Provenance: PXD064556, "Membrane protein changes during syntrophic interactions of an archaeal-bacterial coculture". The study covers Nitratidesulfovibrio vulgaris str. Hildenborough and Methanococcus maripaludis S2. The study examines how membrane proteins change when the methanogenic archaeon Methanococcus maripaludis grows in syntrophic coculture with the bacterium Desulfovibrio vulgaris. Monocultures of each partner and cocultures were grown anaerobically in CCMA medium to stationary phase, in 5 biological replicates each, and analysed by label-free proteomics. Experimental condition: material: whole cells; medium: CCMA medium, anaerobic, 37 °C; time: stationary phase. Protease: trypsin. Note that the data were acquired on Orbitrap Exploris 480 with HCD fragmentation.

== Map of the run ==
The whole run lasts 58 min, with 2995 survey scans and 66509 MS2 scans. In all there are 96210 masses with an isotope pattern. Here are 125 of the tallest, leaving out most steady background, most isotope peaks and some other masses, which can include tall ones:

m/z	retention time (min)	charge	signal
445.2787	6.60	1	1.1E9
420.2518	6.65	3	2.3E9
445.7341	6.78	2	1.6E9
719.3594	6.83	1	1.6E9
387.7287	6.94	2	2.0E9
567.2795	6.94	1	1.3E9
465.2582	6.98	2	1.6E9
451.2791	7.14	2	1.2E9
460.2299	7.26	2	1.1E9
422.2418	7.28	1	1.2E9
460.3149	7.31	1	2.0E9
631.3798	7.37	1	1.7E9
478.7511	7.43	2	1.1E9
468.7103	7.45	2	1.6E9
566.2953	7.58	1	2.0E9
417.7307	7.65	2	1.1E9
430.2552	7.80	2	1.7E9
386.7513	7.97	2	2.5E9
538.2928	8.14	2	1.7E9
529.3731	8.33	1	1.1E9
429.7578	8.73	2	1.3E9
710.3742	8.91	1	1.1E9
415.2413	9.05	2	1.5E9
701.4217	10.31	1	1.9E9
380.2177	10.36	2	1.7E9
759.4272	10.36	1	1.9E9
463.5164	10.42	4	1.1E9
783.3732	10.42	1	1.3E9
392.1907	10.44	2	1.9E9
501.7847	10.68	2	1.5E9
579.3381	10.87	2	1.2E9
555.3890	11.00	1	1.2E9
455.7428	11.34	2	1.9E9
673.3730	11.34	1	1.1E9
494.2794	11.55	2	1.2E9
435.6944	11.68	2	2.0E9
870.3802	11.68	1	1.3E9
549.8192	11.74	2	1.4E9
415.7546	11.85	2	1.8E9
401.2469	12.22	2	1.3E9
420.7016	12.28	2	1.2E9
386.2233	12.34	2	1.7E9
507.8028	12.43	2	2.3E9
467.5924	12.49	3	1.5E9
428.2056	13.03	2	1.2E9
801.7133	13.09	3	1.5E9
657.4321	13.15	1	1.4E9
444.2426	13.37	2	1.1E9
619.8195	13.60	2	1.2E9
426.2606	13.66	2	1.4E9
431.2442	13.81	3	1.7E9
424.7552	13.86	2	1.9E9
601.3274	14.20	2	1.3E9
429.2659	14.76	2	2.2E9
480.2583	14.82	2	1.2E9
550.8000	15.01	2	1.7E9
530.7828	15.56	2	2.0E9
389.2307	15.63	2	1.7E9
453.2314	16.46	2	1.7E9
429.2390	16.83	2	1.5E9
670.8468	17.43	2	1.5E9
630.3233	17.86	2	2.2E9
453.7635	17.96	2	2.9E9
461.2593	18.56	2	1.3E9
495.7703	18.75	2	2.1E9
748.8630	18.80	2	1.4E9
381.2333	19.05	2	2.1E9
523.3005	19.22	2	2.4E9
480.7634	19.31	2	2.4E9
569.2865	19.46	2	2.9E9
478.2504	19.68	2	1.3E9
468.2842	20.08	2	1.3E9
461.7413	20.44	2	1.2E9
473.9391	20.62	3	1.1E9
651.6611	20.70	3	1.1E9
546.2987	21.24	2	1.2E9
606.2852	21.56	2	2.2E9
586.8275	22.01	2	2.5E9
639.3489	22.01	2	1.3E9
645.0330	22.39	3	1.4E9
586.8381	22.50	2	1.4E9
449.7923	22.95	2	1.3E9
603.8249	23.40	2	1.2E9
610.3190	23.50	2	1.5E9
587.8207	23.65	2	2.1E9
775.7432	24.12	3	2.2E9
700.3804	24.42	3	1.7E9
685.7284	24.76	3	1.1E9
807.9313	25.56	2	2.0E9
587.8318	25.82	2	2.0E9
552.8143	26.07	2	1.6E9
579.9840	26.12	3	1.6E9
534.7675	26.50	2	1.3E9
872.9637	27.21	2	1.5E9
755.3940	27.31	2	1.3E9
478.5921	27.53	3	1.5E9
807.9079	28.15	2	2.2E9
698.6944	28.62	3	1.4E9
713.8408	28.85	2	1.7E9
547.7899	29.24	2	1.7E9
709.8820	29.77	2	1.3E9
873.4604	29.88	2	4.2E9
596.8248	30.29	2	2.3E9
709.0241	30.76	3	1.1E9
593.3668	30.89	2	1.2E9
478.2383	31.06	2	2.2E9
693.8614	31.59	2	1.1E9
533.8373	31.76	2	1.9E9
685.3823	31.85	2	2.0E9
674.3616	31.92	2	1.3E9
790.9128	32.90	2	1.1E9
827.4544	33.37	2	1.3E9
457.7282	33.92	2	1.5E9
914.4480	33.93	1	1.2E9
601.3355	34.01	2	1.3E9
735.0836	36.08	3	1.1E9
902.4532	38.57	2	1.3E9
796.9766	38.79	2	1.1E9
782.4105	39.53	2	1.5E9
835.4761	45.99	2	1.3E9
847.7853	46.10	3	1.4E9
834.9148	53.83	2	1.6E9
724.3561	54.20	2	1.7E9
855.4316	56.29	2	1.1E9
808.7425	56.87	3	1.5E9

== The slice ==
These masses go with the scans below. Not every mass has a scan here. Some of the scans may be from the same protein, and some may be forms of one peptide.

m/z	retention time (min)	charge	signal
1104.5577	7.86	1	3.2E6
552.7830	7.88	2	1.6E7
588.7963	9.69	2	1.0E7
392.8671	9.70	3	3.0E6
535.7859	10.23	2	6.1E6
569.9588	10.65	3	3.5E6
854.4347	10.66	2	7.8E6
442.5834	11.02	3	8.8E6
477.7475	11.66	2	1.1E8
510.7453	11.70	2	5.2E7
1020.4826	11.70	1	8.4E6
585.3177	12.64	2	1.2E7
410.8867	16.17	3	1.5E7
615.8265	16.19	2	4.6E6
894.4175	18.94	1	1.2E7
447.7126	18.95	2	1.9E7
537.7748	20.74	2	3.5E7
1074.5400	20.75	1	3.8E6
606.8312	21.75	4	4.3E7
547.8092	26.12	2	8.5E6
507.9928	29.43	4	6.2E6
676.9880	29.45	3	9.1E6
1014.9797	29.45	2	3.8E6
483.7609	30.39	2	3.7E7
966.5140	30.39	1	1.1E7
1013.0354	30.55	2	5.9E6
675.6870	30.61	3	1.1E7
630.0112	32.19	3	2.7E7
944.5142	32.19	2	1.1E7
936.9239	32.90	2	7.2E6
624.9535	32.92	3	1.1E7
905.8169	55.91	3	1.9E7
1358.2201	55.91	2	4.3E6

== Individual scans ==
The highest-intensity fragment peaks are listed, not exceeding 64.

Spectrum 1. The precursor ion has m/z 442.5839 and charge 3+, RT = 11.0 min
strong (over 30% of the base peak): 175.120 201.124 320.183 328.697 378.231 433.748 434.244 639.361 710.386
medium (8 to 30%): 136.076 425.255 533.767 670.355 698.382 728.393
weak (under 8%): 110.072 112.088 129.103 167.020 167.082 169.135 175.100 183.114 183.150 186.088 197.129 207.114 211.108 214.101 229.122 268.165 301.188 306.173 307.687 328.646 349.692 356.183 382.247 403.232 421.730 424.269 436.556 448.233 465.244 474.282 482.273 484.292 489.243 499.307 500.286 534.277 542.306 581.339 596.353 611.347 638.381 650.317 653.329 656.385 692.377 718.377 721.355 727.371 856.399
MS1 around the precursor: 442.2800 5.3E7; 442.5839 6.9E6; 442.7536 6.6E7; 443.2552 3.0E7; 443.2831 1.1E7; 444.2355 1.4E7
Candidates:
  RVLDADPERVR: 0.30
From: Tryptophan--tRNA ligase (trpS, Q72FS1, Nitratidesulfovibrio vulgaris), if the peptide is right
Identified fragments:
175.120	y1+
656.385	y5+
328.697	y5++
421.730	y7++
484.292	b4+
670.355	b6+
542.306	y4-NH3+
638.381	y5-H2O+
639.361	y5-NH3+
320.183	y5-NH3++
653.329	b6-NH3+
482.273	internal PERV
112.088	imm R-NH3

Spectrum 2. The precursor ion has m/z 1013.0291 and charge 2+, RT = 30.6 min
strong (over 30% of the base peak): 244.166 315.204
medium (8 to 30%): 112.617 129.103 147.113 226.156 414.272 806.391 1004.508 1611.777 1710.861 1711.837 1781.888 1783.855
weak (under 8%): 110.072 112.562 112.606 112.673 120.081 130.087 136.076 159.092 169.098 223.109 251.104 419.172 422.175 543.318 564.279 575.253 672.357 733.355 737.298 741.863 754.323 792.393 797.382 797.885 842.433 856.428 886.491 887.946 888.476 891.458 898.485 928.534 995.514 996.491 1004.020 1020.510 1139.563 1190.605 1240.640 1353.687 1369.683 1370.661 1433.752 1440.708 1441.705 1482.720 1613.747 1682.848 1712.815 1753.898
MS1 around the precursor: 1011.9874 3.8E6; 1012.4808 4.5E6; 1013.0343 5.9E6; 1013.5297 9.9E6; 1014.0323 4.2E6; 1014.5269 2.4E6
Candidates:
  SYGNGIYLRDTIEEVAPK: 0.99
From: Tryptophan--tRNA ligase (trpS, Q72FS1, Nitratidesulfovibrio vulgaris)
Identified fragments:
147.113	y1+
244.166	y2+
315.204	y3+
414.272	y4+
543.318	y5+
672.357	y6+
886.491	y8+
1433.752	y12+
251.104	b2+
422.175	b4+
1139.563	b10+
1353.687	b12+
1482.720	b13+
741.863	b13++
1611.777	b14+
806.391	b14++
1710.861	b15+
1781.888	b16+
129.103	y1-H2O+
130.087	y1-NH3+
226.156	y2-H2O+
575.253	b6-NH3+
733.355	b13-NH3++
797.382	b14-H2O++
797.885	b14-NH3++
223.109	a2+
1682.848	a15+
1004.020	p-H2O++
1004.508	p-NH3++
169.098	internal AP
136.076	imm Y

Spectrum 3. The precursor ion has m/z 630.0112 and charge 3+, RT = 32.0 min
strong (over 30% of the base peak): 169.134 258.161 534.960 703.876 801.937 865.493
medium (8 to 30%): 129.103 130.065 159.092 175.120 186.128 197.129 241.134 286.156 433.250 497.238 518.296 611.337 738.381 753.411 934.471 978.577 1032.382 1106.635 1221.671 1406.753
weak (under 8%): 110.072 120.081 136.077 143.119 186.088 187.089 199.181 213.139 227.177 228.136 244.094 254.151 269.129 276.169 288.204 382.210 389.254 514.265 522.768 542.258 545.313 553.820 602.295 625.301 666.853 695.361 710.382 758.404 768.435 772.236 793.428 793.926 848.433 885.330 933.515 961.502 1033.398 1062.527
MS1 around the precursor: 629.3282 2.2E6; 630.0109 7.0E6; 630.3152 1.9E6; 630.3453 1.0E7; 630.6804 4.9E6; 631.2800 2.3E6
Candidates:
  WVPVGQDQLPHLELTR: 0.99
From: Tryptophan--tRNA ligase (trpS, Q72FS1, Nitratidesulfovibrio vulgaris)
Identified fragments:
175.120	y1+
276.169	y2+
389.254	y3+
518.296	y4+
768.435	y6+
865.493	y7+
433.250	y7++
978.577	y8+
1106.635	y9+
553.820	y9++
1221.671	y10+
611.337	y10++
1406.753	y12+
703.876	y12++
753.411	y13++
801.937	y14++
534.960	y14+++
286.156	b2+
545.313	y9-NH3++
666.853	y11-NH3++
695.361	y12-NH3++
793.428	y14-NH3++
258.161	a2+
169.134	internal VP-CO
186.088	internal GQ
197.129	internal VP
244.094	internal QD
254.151	internal PVG
382.210	internal PVGQ
497.238	internal PVGQD
625.301	internal PVGQDQ
110.072	imm H
159.092	imm W
793.926	y14-NH3++ isotope

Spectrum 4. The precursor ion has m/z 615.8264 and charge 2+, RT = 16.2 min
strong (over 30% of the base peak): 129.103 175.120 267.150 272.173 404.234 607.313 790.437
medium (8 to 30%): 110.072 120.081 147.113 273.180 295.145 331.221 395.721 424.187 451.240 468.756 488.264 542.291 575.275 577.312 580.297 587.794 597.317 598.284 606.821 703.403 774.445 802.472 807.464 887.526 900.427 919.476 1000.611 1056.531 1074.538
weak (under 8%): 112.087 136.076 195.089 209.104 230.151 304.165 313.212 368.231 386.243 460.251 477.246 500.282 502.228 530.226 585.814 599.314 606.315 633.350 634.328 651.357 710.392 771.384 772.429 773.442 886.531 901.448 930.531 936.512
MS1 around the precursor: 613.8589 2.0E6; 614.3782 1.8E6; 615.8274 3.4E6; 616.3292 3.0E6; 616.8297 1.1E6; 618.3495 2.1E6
Candidates:
  FFEPLHERR: 0.99
From: Tryptophan--tRNA ligase (trpS, Q72FS1, Nitratidesulfovibrio vulgaris)
Identified fragments:
175.120	y1+
331.221	y2+
597.317	y4+
807.464	y6+
404.234	y6++
936.512	y7+
468.756	y7++
542.291	y8++
295.145	b2+
424.187	b3+
634.328	b5+
771.384	b6+
900.427	b7+
1056.531	b8+
313.212	y2-H2O+
580.297	y4-NH3+
790.437	y6-NH3+
395.721	y6-NH3++
919.476	y7-NH3+
267.150	a2+
606.821	p-H2O++
607.313	p-NH3++
477.246	internal EPLH
633.350	internal PLHER
110.072	imm H
112.087	imm R-NH3
120.081	imm F

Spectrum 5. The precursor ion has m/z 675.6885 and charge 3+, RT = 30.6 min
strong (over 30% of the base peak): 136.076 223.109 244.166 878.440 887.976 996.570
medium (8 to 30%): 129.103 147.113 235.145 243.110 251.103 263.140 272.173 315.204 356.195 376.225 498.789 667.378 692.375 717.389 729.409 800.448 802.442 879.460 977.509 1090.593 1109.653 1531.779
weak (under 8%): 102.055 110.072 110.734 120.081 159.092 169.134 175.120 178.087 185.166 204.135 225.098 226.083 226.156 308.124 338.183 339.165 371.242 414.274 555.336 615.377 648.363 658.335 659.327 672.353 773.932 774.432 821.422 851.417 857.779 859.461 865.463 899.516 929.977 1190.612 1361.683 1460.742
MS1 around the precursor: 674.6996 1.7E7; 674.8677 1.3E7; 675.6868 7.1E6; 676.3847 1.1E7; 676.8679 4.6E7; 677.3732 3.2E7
Same neutral mass as scan 2, in a different charge state and at about the same time. Recurring here: that scan's b2+, y1+, y2+, y3+, y4+ and y6+.
Candidates:
  SYGNGIYLRDTIEEVAPK: 0.99
From: Tryptophan--tRNA ligase (trpS, Q72FS1, Nitratidesulfovibrio vulgaris)
Identified fragments:
147.113	y1+
244.166	y2+
315.204	y3+
414.274	y4+
672.353	y6+
717.389	y12++
773.932	y13++
802.442	y14++
859.461	y15++
887.976	y16++
251.103	b2+
308.124	b3+
129.103	y1-H2O+
226.156	y2-H2O+
879.460	y16-NH3++
223.109	a2+
102.055	imm E
136.076	imm Y
774.432	y13++ isotope

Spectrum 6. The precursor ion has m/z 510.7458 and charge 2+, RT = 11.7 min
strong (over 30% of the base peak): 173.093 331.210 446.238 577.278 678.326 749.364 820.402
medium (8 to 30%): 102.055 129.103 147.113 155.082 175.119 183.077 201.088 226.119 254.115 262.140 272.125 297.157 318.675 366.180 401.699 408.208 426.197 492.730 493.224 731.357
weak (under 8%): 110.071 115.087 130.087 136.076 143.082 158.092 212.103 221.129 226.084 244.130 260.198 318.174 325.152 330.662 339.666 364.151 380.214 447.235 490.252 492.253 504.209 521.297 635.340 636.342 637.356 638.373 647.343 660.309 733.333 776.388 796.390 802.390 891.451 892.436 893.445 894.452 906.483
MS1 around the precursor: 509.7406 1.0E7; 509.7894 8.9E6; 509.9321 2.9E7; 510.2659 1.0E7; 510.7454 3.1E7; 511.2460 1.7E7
Candidates:
  EAAATMDGVR: 0.99
From: Tryptophan--tRNA ligase (trpS, Q72FS1, Nitratidesulfovibrio vulgaris)
Identified fragments:
175.119	y1+
331.210	y3+
446.238	y4+
577.278	y5+
678.326	y6+
339.666	y6++
749.364	y7+
820.402	y8+
201.088	b2+
272.125	b3+
158.092	y1-NH3+
660.309	y6-H2O+
330.662	y6-H2O++
731.357	y7-H2O+
366.180	y7-H2O++
802.390	y8-H2O+
401.699	y8-H2O++
183.077	b2-H2O+
254.115	b3-H2O+
325.152	b4-H2O+
426.197	b5-H2O+
102.055	a1+
173.093	a2+
244.130	a3+
115.087	internal AA-CO
143.082	internal AA

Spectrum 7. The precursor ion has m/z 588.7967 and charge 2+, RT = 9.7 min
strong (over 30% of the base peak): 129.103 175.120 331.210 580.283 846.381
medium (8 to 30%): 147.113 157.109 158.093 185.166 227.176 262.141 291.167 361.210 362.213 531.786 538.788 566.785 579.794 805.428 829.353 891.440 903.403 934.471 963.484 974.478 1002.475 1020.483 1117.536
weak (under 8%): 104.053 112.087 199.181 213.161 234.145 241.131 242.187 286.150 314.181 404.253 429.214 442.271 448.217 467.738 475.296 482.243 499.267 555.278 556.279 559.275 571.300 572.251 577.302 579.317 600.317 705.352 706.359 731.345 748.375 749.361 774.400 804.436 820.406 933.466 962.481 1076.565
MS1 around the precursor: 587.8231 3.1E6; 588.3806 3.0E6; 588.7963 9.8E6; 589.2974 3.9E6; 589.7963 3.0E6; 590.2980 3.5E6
Against scan 6, this peptide measures about 156.10 Da heavier. Shared peaks include scan 6's y1+, y3+, y7+ and y8+.
Candidates:
  REAAATMDGVR: 0.99
From: Tryptophan--tRNA ligase (trpS, Q72FS1, Nitratidesulfovibrio vulgaris)
Identified fragments:
175.120	y1+
331.210	y3+
749.361	y7+
820.406	y8+
891.440	y9+
1020.483	y10+
286.150	b2+
499.267	b5+
600.317	b6+
731.345	b7+
846.381	b8+
903.403	b9+
1002.475	b10+
157.109	y1-H2O+
158.093	y1-NH3+
314.181	y3-NH3+
429.214	y4-NH3+
559.275	y5-H2O+
482.243	b5-NH3+
241.131	b5-H2O++
829.353	b8-NH3+
974.478	a10+
579.794	p-H2O++
580.283	p-NH3++
104.053	imm M
112.087	imm R-NH3

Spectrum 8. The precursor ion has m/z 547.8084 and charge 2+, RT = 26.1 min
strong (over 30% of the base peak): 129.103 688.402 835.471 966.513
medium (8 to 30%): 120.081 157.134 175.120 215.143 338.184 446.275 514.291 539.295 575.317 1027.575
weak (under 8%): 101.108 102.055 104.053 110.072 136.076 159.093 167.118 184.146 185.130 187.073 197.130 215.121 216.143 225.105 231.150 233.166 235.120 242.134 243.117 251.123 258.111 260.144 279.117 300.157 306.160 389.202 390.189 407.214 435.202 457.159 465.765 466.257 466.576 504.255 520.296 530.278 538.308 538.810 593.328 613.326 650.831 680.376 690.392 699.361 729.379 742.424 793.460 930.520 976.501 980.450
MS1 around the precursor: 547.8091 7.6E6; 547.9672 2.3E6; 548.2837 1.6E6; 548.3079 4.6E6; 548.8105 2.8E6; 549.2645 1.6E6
Candidates:
  KMFLESLAR: 0.99
From: Tryptophan--tRNA ligase (trpS, Q72FS1, Nitratidesulfovibrio vulgaris)
Identified fragments:
175.120	y1+
446.275	y4+
575.317	y5+
688.402	y6+
835.471	y7+
966.513	y8+
260.144	b2+
407.214	b3+
520.296	b4+
242.134	b2-H2O+
243.117	b2-NH3+
389.202	b3-H2O+
390.189	b3-NH3+
101.108	a1+
539.295	p-NH3++
251.123	internal MF-CO
279.117	internal MF
102.055	imm E
104.053	imm M
120.081	imm F
Apparently also in the isolation window: LADAIMPHLKVDYR (3+), giving b2+ 185.130, b3+ 300.157, y2+ 338.184, y5+ 680.376, y6+ 793.460, y7+ 930.520, y8+ 1027.575

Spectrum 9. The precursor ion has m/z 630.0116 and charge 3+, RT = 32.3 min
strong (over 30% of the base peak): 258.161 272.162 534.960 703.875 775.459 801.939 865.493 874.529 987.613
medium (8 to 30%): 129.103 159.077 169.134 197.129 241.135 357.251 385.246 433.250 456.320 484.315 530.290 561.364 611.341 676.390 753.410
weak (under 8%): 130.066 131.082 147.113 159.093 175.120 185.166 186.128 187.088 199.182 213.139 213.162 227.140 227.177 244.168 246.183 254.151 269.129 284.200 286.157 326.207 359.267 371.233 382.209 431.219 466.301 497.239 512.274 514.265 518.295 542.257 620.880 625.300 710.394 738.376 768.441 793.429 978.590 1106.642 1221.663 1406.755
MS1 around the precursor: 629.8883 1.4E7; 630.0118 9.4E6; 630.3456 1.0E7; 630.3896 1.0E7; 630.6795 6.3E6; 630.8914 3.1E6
Same precursor as scan 3 and at about the same time. Shared peaks include scan 3's y9+, y10+, y10++, y12+, y12++, y13++, y14++ and y14+++.
Candidates:
  WVPVGQDQLPHLELTR: 0.99
From: Tryptophan--tRNA ligase (trpS, Q72FS1, Nitratidesulfovibrio vulgaris)
Identified fragments:
175.120	y1+
518.295	y4+
768.441	y6+
865.493	y7+
433.250	y7++
978.590	y8+
1106.642	y9+
1221.663	y10+
611.341	y10++
1406.755	y12+
703.875	y12++
753.410	y13++
801.939	y14++
534.960	y14+++
286.157	b2+
186.128	y3-H2O++
793.429	y14-NH3++
258.161	a2+
254.151	internal PVG
382.209	internal PVGQ
497.239	internal PVGQD
625.300	internal PVGQDQ
159.093	imm W
Apparently also in the isolation window: TGLLVVDTTLVK (2+), giving y1+ 147.113, b2+ 159.077, y2+ 246.183, b3+ 272.162, y3+ 359.267, b4+ 385.246, b5+ 484.315, y5+ 561.364, y6+ 676.390, y7+ 775.459, y8+ 874.529, y9+ 987.613

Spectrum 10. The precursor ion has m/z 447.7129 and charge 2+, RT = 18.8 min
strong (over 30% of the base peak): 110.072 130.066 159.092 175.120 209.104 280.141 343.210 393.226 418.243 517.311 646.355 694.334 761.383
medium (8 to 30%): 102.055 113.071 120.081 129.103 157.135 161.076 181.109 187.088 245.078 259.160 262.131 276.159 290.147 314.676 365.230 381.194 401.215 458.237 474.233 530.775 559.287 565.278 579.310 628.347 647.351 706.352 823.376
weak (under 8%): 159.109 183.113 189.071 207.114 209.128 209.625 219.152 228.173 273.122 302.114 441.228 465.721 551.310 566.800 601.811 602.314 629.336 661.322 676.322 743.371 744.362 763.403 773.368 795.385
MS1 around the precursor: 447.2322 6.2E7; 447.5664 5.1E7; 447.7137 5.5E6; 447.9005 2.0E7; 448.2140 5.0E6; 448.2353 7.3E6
Candidates:
  GMFTDPAR: 0.98
From: Tryptophan--tRNA ligase (trpS, Q72FS1, Nitratidesulfovibrio vulgaris)
Identified fragments:
175.120	y1+
343.210	y3+
458.237	y4+
559.287	y5+
280.141	y5++
706.352	y6+
189.071	b2+
161.076	a2+
120.081	imm F
Apparently also in the isolation window: HAALWDEVKDR (3+), giving b2+ 209.104, y2+ 290.147, b4+ 393.226, y3+ 418.243, y4+ 517.311, b5+ 579.310, y5+ 646.355, b6+ 694.334, y6+ 761.383, b7+ 823.376

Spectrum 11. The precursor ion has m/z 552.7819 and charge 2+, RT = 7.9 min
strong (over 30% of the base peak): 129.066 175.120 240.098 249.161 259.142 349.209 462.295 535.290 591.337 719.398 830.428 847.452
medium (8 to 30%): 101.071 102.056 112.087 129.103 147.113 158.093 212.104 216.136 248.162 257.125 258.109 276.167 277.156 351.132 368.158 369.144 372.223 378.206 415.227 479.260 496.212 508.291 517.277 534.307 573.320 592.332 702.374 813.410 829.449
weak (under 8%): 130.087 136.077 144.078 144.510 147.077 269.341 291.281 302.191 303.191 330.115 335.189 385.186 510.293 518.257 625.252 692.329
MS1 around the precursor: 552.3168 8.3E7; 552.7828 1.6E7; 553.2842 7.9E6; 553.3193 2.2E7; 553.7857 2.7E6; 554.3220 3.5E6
Candidates:
  EQQQEITTK: 0.99
From: Tryptophan--tRNA ligase (trpS, Q72FS1, Nitratidesulfovibrio vulgaris)
Identified fragments:
147.113	y1+
248.162	y2+
349.209	y3+
462.295	y4+
591.337	y5+
719.398	y6+
847.452	y7+
258.109	b2+
129.103	y1-H2O+
130.087	y1-NH3+
573.320	y5-H2O+
702.374	y6-NH3+
829.449	y7-H2O+
830.428	y7-NH3+
415.227	y7-H2O++
479.260	y8-H2O++
240.098	b2-H2O+
368.158	b3-H2O+
369.144	b3-NH3+
496.212	b4-H2O+
625.252	b5-H2O+
102.056	a1+
257.125	internal QQ
385.186	internal QQQ
101.071	imm Q

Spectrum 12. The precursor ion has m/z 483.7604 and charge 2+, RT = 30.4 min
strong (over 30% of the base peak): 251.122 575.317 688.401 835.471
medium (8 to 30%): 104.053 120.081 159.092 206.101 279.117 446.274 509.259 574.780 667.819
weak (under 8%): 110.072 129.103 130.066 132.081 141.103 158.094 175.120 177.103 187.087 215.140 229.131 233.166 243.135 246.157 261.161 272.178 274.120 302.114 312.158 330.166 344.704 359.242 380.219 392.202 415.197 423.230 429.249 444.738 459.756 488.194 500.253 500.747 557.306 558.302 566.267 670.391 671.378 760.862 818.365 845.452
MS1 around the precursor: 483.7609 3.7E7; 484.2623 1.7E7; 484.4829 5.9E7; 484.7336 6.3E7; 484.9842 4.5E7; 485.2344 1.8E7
Against scan 8, the neutral mass is about 128.10 Da lighter. Shared peaks include scan 8's y1+, y4+, y5+, y6+ and y7+. Moved by the same mass: scan 8's b3+ to 279.117 (b2+ here), b4+ to 392.202 (b3+ here).
Candidates:
  MFLESLAR: 0.99
From: Tryptophan--tRNA ligase (trpS, Q72FS1, Nitratidesulfovibrio vulgaris)
Identified fragments:
175.120	y1+
246.157	y2+
359.242	y3+
446.274	y4+
575.317	y5+
688.401	y6+
344.704	y6++
835.471	y7+
279.117	b2+
392.202	b3+
158.094	y1-NH3+
229.131	y2-NH3+
429.249	y4-NH3+
557.306	y5-H2O+
670.391	y6-H2O+
671.378	y6-NH3+
251.122	a2+
215.140	internal LE-CO
233.166	internal FL-CO
243.135	internal LE
261.161	internal FL
312.158	internal LES-H2O
330.166	internal LES
104.053	imm M
120.081	imm F

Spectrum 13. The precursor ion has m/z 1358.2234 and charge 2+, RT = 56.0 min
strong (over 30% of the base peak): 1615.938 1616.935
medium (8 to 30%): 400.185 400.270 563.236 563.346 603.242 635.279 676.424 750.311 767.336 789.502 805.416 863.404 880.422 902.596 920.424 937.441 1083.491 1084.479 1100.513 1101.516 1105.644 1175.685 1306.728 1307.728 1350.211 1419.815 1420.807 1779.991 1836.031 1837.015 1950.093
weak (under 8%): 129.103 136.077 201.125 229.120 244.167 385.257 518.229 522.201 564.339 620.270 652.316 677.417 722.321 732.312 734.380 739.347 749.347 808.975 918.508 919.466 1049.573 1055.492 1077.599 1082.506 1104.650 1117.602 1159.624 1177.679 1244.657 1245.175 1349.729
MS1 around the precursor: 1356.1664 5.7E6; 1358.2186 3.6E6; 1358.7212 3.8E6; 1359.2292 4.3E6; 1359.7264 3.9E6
Candidates:
  DLGNYGFLGYPVLMASDILIYRPK: 0.99
From: Tryptophan--tRNA ligase (trpS, Q72FS1, Nitratidesulfovibrio vulgaris)
Identified fragments:
244.167	y2+
400.270	y3+
676.424	y5+
789.502	y6+
902.596	y7+
1104.650	y9+
1175.685	y10+
1306.728	y11+
1419.815	y12+
1615.938	y14+
1836.031	y16+
918.508	y16++
229.120	b2+
400.185	b4+
620.270	b6+
767.336	b7+
880.422	b8+
937.441	b9+
1100.513	b10+
129.103	y1-H2O+
603.242	b6-NH3+
750.311	b7-NH3+
863.404	b8-NH3+
920.424	b9-NH3+
1082.506	b10-H2O+
1083.491	b10-NH3+
201.125	a2+
739.347	a7+
1349.729	p-NH3++
136.077	imm Y
1101.516	b10+ isotope
1105.644	y9+ isotope
1307.728	y11+ isotope
1420.807	y12+ isotope
1616.935	y14+ isotope

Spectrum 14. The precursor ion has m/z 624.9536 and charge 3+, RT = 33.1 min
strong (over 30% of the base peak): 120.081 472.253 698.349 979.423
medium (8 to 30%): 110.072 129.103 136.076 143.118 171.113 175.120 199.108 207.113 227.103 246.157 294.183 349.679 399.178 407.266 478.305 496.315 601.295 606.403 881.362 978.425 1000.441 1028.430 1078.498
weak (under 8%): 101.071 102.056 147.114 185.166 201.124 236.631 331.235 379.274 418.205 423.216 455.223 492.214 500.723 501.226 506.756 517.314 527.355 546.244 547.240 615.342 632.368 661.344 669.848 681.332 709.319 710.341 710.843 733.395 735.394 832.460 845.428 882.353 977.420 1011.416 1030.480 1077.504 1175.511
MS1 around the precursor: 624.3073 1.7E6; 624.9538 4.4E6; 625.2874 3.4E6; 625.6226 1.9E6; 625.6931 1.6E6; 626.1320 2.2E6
Candidates:
  FNHFYGDFFPEPEAR: 0.99
From: Tryptophan--tRNA ligase (trpS, Q72FS1, Nitratidesulfovibrio vulgaris)
Identified fragments:
175.120	y1+
246.157	y2+
472.253	y4+
236.631	y4++
601.295	y5+
698.349	y6+
349.679	y6++
845.428	y7+
423.216	y7++
399.178	b3+
546.244	b4+
709.319	b5+
881.362	b7+
1028.430	b8+
1175.511	b9+
455.223	y4-NH3+
681.332	y6-NH3+
1011.416	b8-NH3+
1000.441	a8+
199.108	internal PE-CO
227.103	internal PE
102.056	imm E
110.072	imm H
120.081	imm F
136.076	imm Y

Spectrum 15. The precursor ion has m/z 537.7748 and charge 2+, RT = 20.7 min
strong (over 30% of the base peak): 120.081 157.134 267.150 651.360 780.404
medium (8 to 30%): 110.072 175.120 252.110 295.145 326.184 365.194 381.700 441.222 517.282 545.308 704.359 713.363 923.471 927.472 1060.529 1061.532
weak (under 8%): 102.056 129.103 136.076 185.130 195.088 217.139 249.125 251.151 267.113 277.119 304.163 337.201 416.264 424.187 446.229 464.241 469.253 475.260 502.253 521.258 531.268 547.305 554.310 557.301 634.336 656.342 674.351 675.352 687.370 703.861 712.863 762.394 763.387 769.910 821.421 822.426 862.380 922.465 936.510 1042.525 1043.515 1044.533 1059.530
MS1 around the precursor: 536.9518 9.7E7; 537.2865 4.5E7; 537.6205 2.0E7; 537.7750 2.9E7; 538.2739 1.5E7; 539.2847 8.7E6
Compared with scan 4, this peptide measures about 156.10 Da lighter. Recurring here: scan 4's b2+, b3+ and y1+. Moved by the same mass, divided by the ion's charge: scan 4's y4+ to 441.222 (y3+ here), y6+ to 651.360 (y5+ here), y6++ to 326.184 (y5++ here), y7+ to 780.404 (y6+ here), y8++ to 464.241 (y7++ here).
Candidates:
  FFEPLHER: 0.99
From: Tryptophan--tRNA ligase (trpS, Q72FS1, Nitratidesulfovibrio vulgaris)
Identified fragments:
175.120	y1+
304.163	y2+
441.222	y3+
554.310	y4+
651.360	y5+
326.184	y5++
780.404	y6+
927.472	y7+
464.241	y7++
295.145	b2+
424.187	b3+
634.336	y5-NH3+
762.394	y6-H2O+
381.700	y6-H2O++
267.150	a2+
249.125	internal FE-CO
251.151	internal LH
277.119	internal FE
102.056	imm E
110.072	imm H
120.081	imm F
Apparently also in the isolation window: ALGGHIHTFEEGLAR (3+), giving b2+ 185.130, y4+ 416.264, y5+ 545.308, y6+ 674.351, y7+ 821.421, y8+ 922.465, y9+ 1059.530

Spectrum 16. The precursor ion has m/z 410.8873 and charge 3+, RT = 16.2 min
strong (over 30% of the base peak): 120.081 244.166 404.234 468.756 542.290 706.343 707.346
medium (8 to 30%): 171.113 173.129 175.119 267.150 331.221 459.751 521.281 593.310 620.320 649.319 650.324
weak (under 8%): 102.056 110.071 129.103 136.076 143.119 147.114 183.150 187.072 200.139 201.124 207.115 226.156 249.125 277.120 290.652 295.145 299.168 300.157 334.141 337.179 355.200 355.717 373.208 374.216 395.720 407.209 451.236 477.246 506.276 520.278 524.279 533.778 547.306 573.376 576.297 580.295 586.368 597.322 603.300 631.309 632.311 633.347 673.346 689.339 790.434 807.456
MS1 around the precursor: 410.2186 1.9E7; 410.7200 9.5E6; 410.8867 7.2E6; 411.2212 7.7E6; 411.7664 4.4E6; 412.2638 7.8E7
The same neutral mass as scan 4, in a different charge state and at about the same time. The peaks in common include scan 4's b2+, y1+, y2+, y4+, y6+, y6++, y7++ and y8++.
Candidates:
  FFEPLHERR: 0.99
From: Tryptophan--tRNA ligase (trpS, Q72FS1, Nitratidesulfovibrio vulgaris)
Identified fragments:
175.119	y1+
331.221	y2+
597.322	y4+
299.168	y4++
807.456	y6+
404.234	y6++
468.756	y7++
542.290	y8++
295.145	b2+
580.295	y4-NH3+
290.652	y4-NH3++
790.434	y6-NH3+
395.720	y6-NH3++
459.751	y7-H2O++
533.778	y8-NH3++
267.150	a2+
249.125	internal FE-CO
277.120	internal FE
477.246	internal EPLH
633.347	internal PLHER
102.056	imm E
110.071	imm H
120.081	imm F
Apparently also in the isolation window: LGEFEPK (2+), giving y1+ 147.114, b2+ 171.113, y2+ 244.166, b3+ 300.157, y3+ 373.208, y4+ 520.278, y5+ 649.319, y6+ 706.343

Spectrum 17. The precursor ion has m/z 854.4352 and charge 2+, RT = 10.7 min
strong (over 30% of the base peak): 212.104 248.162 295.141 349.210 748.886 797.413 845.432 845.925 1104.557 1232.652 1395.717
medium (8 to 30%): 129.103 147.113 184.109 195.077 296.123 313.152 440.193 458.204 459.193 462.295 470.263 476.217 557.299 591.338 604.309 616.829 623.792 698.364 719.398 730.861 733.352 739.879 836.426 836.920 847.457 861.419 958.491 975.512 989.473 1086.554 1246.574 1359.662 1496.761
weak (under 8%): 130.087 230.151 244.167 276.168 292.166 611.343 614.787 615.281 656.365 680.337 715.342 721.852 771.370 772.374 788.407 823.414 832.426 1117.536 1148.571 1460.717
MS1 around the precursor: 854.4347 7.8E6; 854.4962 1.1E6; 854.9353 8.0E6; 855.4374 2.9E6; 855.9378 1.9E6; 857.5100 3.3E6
Against scan 11, the neutral mass is about 603.31 Da heavier. Recurring here: scan 11's y1+, y2+, y3+, y4+, y5+, y6+ and y7+. Moved by the same mass: scan 11's b2+ to 861.419 (b7+ here).
Candidates:
  NPTYKEQQQEITTK: 0.99
From: Tryptophan--tRNA ligase (trpS, Q72FS1, Nitratidesulfovibrio vulgaris)
Identified fragments:
147.113	y1+
248.162	y2+
349.210	y3+
462.295	y4+
591.338	y5+
719.398	y6+
847.457	y7+
975.512	y8+
1104.557	y9+
1232.652	y10+
616.829	y10++
1395.717	y11+
698.364	y11++
1496.761	y12+
748.886	y12++
797.413	y13++
212.104	b2+
313.152	b3+
476.217	b4+
604.309	b5+
733.352	b6+
861.419	b7+
989.473	b8+
1117.536	b9+
1246.574	b10+
623.792	b10++
1359.662	b11+
680.337	b11++
1460.717	b12+
730.861	b12++
129.103	y1-H2O+
130.087	y1-NH3+
230.151	y2-H2O+
958.491	y8-NH3+
1086.554	y9-H2O+
739.879	y12-H2O++
788.407	y13-H2O++
195.077	b2-NH3+
295.141	b3-H2O+
296.123	b3-NH3+
458.204	b4-H2O+
459.193	b4-NH3+
715.342	b6-H2O+
614.787	b10-H2O++
615.281	b10-NH3++
721.852	b12-H2O++
772.374	b13-H2O++
184.109	a2+
845.432	p-H2O++
845.925	p-NH3++
292.166	internal YK

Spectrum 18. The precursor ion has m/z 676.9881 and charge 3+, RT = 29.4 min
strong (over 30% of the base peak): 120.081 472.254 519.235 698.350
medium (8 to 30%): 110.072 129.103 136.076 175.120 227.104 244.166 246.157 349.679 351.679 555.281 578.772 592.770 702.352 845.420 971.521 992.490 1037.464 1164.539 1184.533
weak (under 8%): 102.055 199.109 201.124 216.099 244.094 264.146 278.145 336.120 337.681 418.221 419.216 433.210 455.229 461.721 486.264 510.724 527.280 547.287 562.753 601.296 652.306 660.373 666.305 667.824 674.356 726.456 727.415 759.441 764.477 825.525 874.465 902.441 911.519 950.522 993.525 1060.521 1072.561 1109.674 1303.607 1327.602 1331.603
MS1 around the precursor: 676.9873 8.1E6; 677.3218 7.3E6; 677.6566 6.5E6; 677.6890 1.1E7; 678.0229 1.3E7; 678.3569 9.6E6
Relative to scan 14, the neutral mass is about 156.10 Da heavier. Shared peaks include scan 14's y1+, y2+, y4+, y5+, y6+, y6++ and y7+. Shifted by that mass: that scan's b3+ to 555.281 (b4+ here), b4+ to 702.352 (b5+ here), b7+ to 1037.464 (b8+ here), b8+ to 1184.533 (b9+ here), b9+ to 1331.603 (b10+ here).
Candidates:
  RFNHFYGDFFPEPEAR: 0.99
From: Tryptophan--tRNA ligase (trpS, Q72FS1, Nitratidesulfovibrio vulgaris)
Identified fragments:
175.120	y1+
246.157	y2+
472.254	y4+
601.296	y5+
698.350	y6+
349.679	y6++
845.420	y7+
992.490	y8+
1164.539	y10+
1327.602	y11+
418.221	b3+
555.281	b4+
278.145	b4++
702.352	b5+
351.679	b5++
433.210	b6++
461.721	b7++
1037.464	b8+
519.235	b8++
1184.533	b9+
592.770	b9++
1331.603	b10+
666.305	b10++
455.229	y4-NH3+
510.724	b8-NH3++
674.356	a5+
1303.607	a10+
199.109	internal PE-CO
227.104	internal PE
336.120	internal YGD
102.055	imm E
110.072	imm H
120.081	imm F
136.076	imm Y

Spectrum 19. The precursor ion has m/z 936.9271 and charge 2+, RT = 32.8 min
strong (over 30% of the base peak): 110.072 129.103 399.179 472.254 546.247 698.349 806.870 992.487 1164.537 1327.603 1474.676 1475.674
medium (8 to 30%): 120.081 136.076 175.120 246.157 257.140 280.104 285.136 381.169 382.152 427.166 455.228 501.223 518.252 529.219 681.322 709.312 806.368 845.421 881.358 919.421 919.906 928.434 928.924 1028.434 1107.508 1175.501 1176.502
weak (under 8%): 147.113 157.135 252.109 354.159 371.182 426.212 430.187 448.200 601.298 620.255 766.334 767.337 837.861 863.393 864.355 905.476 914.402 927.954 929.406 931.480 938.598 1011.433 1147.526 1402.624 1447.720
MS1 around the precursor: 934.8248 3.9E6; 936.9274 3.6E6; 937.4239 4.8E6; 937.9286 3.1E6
Same neutral mass as scan 14, at another charge and at about the same time. Shared peaks include that scan's b8+, b9+, y1+, y2+, y4+, y5+, y6+ and y7+.
Candidates:
  FNHFYGDFFPEPEAR: 0.99
From: Tryptophan--tRNA ligase (trpS, Q72FS1, Nitratidesulfovibrio vulgaris)
Identified fragments:
175.120	y1+
246.157	y2+
472.254	y4+
601.298	y5+
698.349	y6+
845.421	y7+
992.487	y8+
1107.508	y9+
1164.537	y10+
1327.603	y11+
1474.676	y12+
806.368	y13++
863.393	y14++
399.179	b3+
546.247	b4+
709.312	b5+
766.334	b6+
881.358	b7+
1028.434	b8+
1175.501	b9+
455.228	y4-NH3+
681.322	y6-NH3+
381.169	b3-H2O+
382.152	b3-NH3+
529.219	b4-NH3+
371.182	a3+
518.252	a4+
252.109	internal NH
257.140	internal HF-CO
285.136	internal HF
448.200	internal HFY
110.072	imm H
120.081	imm F
136.076	imm Y
806.870	y13++ isotope
1176.502	b9+ isotope
1475.674	y12+ isotope

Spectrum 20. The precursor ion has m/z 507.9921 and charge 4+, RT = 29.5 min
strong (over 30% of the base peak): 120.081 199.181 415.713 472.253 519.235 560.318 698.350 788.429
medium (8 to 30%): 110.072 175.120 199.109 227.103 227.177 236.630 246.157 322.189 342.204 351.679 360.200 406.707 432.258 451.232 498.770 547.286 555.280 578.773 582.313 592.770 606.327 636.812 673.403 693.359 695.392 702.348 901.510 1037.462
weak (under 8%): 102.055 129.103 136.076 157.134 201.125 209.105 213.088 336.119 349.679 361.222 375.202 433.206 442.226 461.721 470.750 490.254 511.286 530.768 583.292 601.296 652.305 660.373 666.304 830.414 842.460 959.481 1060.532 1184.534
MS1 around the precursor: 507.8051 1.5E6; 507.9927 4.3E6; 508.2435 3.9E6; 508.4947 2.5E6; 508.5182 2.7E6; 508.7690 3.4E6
The same neutral mass as scan 18, in a different charge state and at about the same time. Shared peaks include scan 18's b9++, b10++, y1+, y2+, y4+, y5+, y6+ and y6++.
Candidates:
  RFNHFYGDFFPEPEAR: 0.99
From: Tryptophan--tRNA ligase (trpS, Q72FS1, Nitratidesulfovibrio vulgaris)
Identified fragments:
175.120	y1+
246.157	y2+
375.202	y3+
472.253	y4+
236.630	y4++
601.296	y5+
698.350	y6+
349.679	y6++
555.280	b4+
702.348	b5+
351.679	b5++
433.206	b6++
461.721	b7++
1037.462	b8+
519.235	b8++
1184.534	b9+
592.770	b9++
666.304	b10++
199.109	internal PE-CO
227.103	internal PE
336.119	internal YGD
102.055	imm E
110.072	imm H
120.081	imm F
136.076	imm Y
Apparently also in the isolation window: LLDISLGGAR (2+), giving b2+ 227.177, b3+ 342.204, y4+ 360.200, y6+ 560.318, y7+ 673.403, y8+ 788.429, y9+ 901.510

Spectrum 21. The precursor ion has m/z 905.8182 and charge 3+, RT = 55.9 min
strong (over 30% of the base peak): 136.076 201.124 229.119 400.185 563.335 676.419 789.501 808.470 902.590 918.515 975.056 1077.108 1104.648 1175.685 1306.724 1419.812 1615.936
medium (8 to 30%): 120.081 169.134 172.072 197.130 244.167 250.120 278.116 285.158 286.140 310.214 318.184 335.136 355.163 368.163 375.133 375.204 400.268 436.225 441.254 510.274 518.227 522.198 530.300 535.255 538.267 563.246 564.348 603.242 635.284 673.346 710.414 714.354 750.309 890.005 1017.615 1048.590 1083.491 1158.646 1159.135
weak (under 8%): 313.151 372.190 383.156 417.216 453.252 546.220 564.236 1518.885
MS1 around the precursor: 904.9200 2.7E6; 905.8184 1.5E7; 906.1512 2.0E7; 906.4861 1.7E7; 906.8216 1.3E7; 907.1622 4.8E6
Same neutral mass as scan 13, at another charge and at about the same time. The peaks in common include scan 13's y6+, y7+, y9+, y10+, y11+, y12+, y14+ and y16++.
Candidates:
  DLGNYGFLGYPVLMASDILIYRPK: 0.99
From: Tryptophan--tRNA ligase (trpS, Q72FS1, Nitratidesulfovibrio vulgaris)
Identified fragments:
244.167	y2+
400.268	y3+
563.335	y4+
676.419	y5+
789.501	y6+
902.590	y7+
1017.615	y8+
1104.648	y9+
1175.685	y10+
1306.724	y11+
1419.812	y12+
710.414	y12++
1518.885	y13+
1615.936	y14+
808.470	y14++
890.005	y15++
918.515	y16++
975.056	y17++
1048.590	y18++
1077.108	y19++
229.119	b2+
286.140	b3+
400.185	b4+
563.246	b5+
383.156	b4-NH3+
546.220	b5-NH3+
603.242	b6-NH3+
750.309	b7-NH3+
1083.491	b10-NH3+
201.124	a2+
372.190	a4+
535.255	a5+
169.134	internal PV-CO
172.072	internal GN
197.130	internal PV
250.120	internal NY-CO
278.116	internal NY
285.158	internal LGN
310.214	internal PVL
318.184	internal GFL
335.136	internal GNY
368.163	internal YGF
375.204	internal GFLG
417.216	internal GYPV
441.254	internal PVLM
120.081	imm F
136.076	imm Y

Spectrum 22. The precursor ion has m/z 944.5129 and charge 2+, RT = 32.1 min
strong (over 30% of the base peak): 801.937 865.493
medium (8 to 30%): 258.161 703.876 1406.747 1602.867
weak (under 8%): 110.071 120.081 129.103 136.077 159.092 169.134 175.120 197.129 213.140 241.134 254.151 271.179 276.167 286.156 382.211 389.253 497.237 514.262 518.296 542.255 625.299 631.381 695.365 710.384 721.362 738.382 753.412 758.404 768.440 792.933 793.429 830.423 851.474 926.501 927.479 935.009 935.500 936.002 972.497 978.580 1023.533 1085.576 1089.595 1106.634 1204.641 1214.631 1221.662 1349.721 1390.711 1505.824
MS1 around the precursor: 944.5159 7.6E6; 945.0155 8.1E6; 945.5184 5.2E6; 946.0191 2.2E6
Same neutral mass as scan 3, at another charge and at about the same time. Shared peaks include scan 3's y7+, y8+, y9+, y10+, y12+, y12++, y13++ and y14++.
Candidates:
  WVPVGQDQLPHLELTR: 0.99
From: Tryptophan--tRNA ligase (trpS, Q72FS1, Nitratidesulfovibrio vulgaris)
Identified fragments:
175.120	y1+
276.167	y2+
389.253	y3+
518.296	y4+
631.381	y5+
768.440	y6+
865.493	y7+
978.580	y8+
1106.634	y9+
1221.662	y10+
1349.721	y11+
1406.747	y12+
703.876	y12++
1505.824	y13+
753.412	y13++
1602.867	y14+
801.937	y14++
851.474	y15++
286.156	b2+
1023.533	b9+
1204.641	y10-NH3+
695.365	y12-NH3++
792.933	y14-H2O++
793.429	y14-NH3++
258.161	a2+
935.500	p-H2O++
936.002	p-NH3++
169.134	internal VP-CO
197.129	internal VP
254.151	internal PVG
382.211	internal PVGQ
497.237	internal PVGQD
625.299	internal PVGQDQ
110.071	imm H
159.092	imm W

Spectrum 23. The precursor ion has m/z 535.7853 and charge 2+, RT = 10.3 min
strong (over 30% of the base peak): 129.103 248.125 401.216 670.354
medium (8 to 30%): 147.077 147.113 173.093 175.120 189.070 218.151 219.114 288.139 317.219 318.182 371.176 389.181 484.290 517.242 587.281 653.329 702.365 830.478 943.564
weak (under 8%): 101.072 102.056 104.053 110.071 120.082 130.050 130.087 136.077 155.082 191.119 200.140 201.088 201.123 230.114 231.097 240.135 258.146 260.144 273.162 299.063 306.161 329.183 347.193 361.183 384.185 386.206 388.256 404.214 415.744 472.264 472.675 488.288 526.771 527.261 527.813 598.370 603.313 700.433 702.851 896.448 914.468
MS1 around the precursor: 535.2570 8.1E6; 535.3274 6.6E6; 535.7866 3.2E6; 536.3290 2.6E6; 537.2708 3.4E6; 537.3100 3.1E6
Candidates:
  RVLDADPER: 0.98
From: Tryptophan--tRNA ligase (trpS, Q72FS1, Nitratidesulfovibrio vulgaris)
Identified fragments:
175.120	y1+
401.216	y3+
587.281	y5+
914.468	y8+
484.290	b4+
670.354	b6+
896.448	b8+
384.185	y3-NH3+
653.329	b6-NH3+
102.056	imm E
Apparently also in the isolation window: KIKVDEAIR (2+), giving y4+ 488.288, y5+ 603.313, y7+ 830.478, y8+ 943.564

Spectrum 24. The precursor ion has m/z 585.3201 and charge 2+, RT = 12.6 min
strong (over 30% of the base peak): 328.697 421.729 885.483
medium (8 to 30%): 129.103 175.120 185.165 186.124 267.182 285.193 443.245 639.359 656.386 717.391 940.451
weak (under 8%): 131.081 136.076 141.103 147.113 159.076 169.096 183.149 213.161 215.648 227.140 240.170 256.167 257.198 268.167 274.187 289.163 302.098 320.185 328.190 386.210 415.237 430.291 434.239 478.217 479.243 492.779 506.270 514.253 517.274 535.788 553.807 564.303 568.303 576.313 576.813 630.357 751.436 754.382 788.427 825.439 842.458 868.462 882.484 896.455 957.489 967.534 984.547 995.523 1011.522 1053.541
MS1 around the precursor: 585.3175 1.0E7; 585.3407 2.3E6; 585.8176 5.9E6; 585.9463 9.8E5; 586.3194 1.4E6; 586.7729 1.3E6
Candidates:
  VLDADPERVR: 0.99
From: Tryptophan--tRNA ligase (trpS, Q72FS1, Nitratidesulfovibrio vulgaris)
Identified fragments:
175.120	y1+
274.187	y2+
430.291	y3+
656.386	y5+
328.697	y5++
386.210	y6++
842.458	y7+
421.729	y7++
957.489	y8+
479.243	y8++
535.788	y9++
213.161	b2+
328.190	b3+
514.253	b5+
896.455	b8+
995.523	b9+
639.359	y5-NH3+
320.185	y5-NH3++
754.382	y6-NH3+
940.451	y8-NH3+
1053.541	y9-NH3+
185.165	a2+
868.462	a8+
576.313	p-H2O++
576.813	p-NH3++
302.098	internal DAD
Apparently also in the isolation window: GKVPASIVENR (2+), giving b2+ 186.124, b3+ 285.193, y2+ 289.163, y4+ 517.274, y5+ 630.357, y6+ 717.391, y7+ 788.427, y8+ 885.483, y9+ 984.547

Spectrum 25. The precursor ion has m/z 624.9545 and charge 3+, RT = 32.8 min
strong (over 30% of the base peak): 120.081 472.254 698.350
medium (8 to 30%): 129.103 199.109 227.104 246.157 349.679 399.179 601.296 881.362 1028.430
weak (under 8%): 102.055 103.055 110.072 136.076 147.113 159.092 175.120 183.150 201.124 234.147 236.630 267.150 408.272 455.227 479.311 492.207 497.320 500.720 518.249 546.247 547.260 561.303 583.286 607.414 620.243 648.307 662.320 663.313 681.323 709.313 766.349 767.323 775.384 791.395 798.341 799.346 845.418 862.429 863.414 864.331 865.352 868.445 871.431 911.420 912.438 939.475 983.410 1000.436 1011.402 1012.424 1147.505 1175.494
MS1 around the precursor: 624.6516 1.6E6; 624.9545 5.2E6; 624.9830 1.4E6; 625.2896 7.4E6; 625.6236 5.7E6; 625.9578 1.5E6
The same neutral mass as scan 19, at another charge and at about the same time. The peaks in common include scan 19's b8+, b9+, y1+, y2+, y4+, y5+, y6+ and y7+.
Candidates:
  FNHFYGDFFPEPEAR: 0.99
From: Tryptophan--tRNA ligase (trpS, Q72FS1, Nitratidesulfovibrio vulgaris)
Identified fragments:
175.120	y1+
246.157	y2+
472.254	y4+
236.630	y4++
601.296	y5+
698.350	y6+
349.679	y6++
845.418	y7+
399.179	b3+
546.247	b4+
709.313	b5+
881.362	b7+
1028.430	b8+
1175.494	b9+
455.227	y4-NH3+
583.286	y5-H2O+
681.323	y6-NH3+
1147.505	y10-NH3+
864.331	b7-NH3+
1011.402	b8-NH3+
1000.436	a8+
199.109	internal PE-CO
227.104	internal PE
102.055	imm E
110.072	imm H
120.081	imm F
136.076	imm Y

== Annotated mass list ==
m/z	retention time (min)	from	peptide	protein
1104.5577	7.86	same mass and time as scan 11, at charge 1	EQQQEITTK	trpS
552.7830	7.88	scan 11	EQQQEITTK	trpS
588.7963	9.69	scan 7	REAAATMDGVR	trpS
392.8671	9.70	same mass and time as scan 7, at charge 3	REAAATMDGVR	trpS
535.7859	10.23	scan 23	RVLDADPER	trpS
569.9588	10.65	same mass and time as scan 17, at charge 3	NPTYKEQQQEITTK	trpS
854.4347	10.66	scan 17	NPTYKEQQQEITTK	trpS
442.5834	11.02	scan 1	RVLDADPERVR (only a guess)	trpS, if the peptide is right
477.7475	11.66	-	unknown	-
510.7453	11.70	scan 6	EAAATMDGVR	trpS
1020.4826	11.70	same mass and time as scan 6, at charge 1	EAAATMDGVR	trpS
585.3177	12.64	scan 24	VLDADPERVR	trpS
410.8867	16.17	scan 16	FFEPLHERR	trpS
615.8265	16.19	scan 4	FFEPLHERR	trpS
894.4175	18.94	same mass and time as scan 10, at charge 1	GMFTDPAR	trpS
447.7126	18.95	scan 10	GMFTDPAR	trpS
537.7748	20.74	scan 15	FFEPLHER	trpS
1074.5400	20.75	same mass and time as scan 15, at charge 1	FFEPLHER	trpS
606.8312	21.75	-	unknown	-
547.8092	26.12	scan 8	KMFLESLAR	trpS
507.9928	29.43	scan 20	RFNHFYGDFFPEPEAR	trpS
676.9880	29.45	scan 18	RFNHFYGDFFPEPEAR	trpS
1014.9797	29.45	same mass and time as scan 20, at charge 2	RFNHFYGDFFPEPEAR	trpS
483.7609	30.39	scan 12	MFLESLAR	trpS
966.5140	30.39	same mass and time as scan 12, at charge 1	MFLESLAR	trpS
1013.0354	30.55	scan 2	SYGNGIYLRDTIEEVAPK	trpS
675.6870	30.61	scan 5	SYGNGIYLRDTIEEVAPK	trpS
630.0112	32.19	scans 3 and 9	WVPVGQDQLPHLELTR	trpS
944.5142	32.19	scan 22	WVPVGQDQLPHLELTR	trpS
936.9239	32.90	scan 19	FNHFYGDFFPEPEAR	trpS
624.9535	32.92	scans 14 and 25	FNHFYGDFFPEPEAR	trpS
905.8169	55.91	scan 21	DLGNYGFLGYPVLMASDILIYRPK	trpS
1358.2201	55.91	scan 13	DLGNYGFLGYPVLMASDILIYRPK	trpS

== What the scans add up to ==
- Scans 2, 3, 4, 5, 6, 7, 8, 9, 10, 11, 12, 13, 14, 15, 16, 17, 18, 19, 20, 21, 22, 23, 24 and 25: 16 peptides of Tryptophan--tRNA ligase (trpS, Q72FS1, Nitratidesulfovibrio vulgaris). These scans cover residues 110-163, 168-183, 201-218, 221-228, 274-302 and 314-324 of its 329 residues. Scan 1 may belong here too.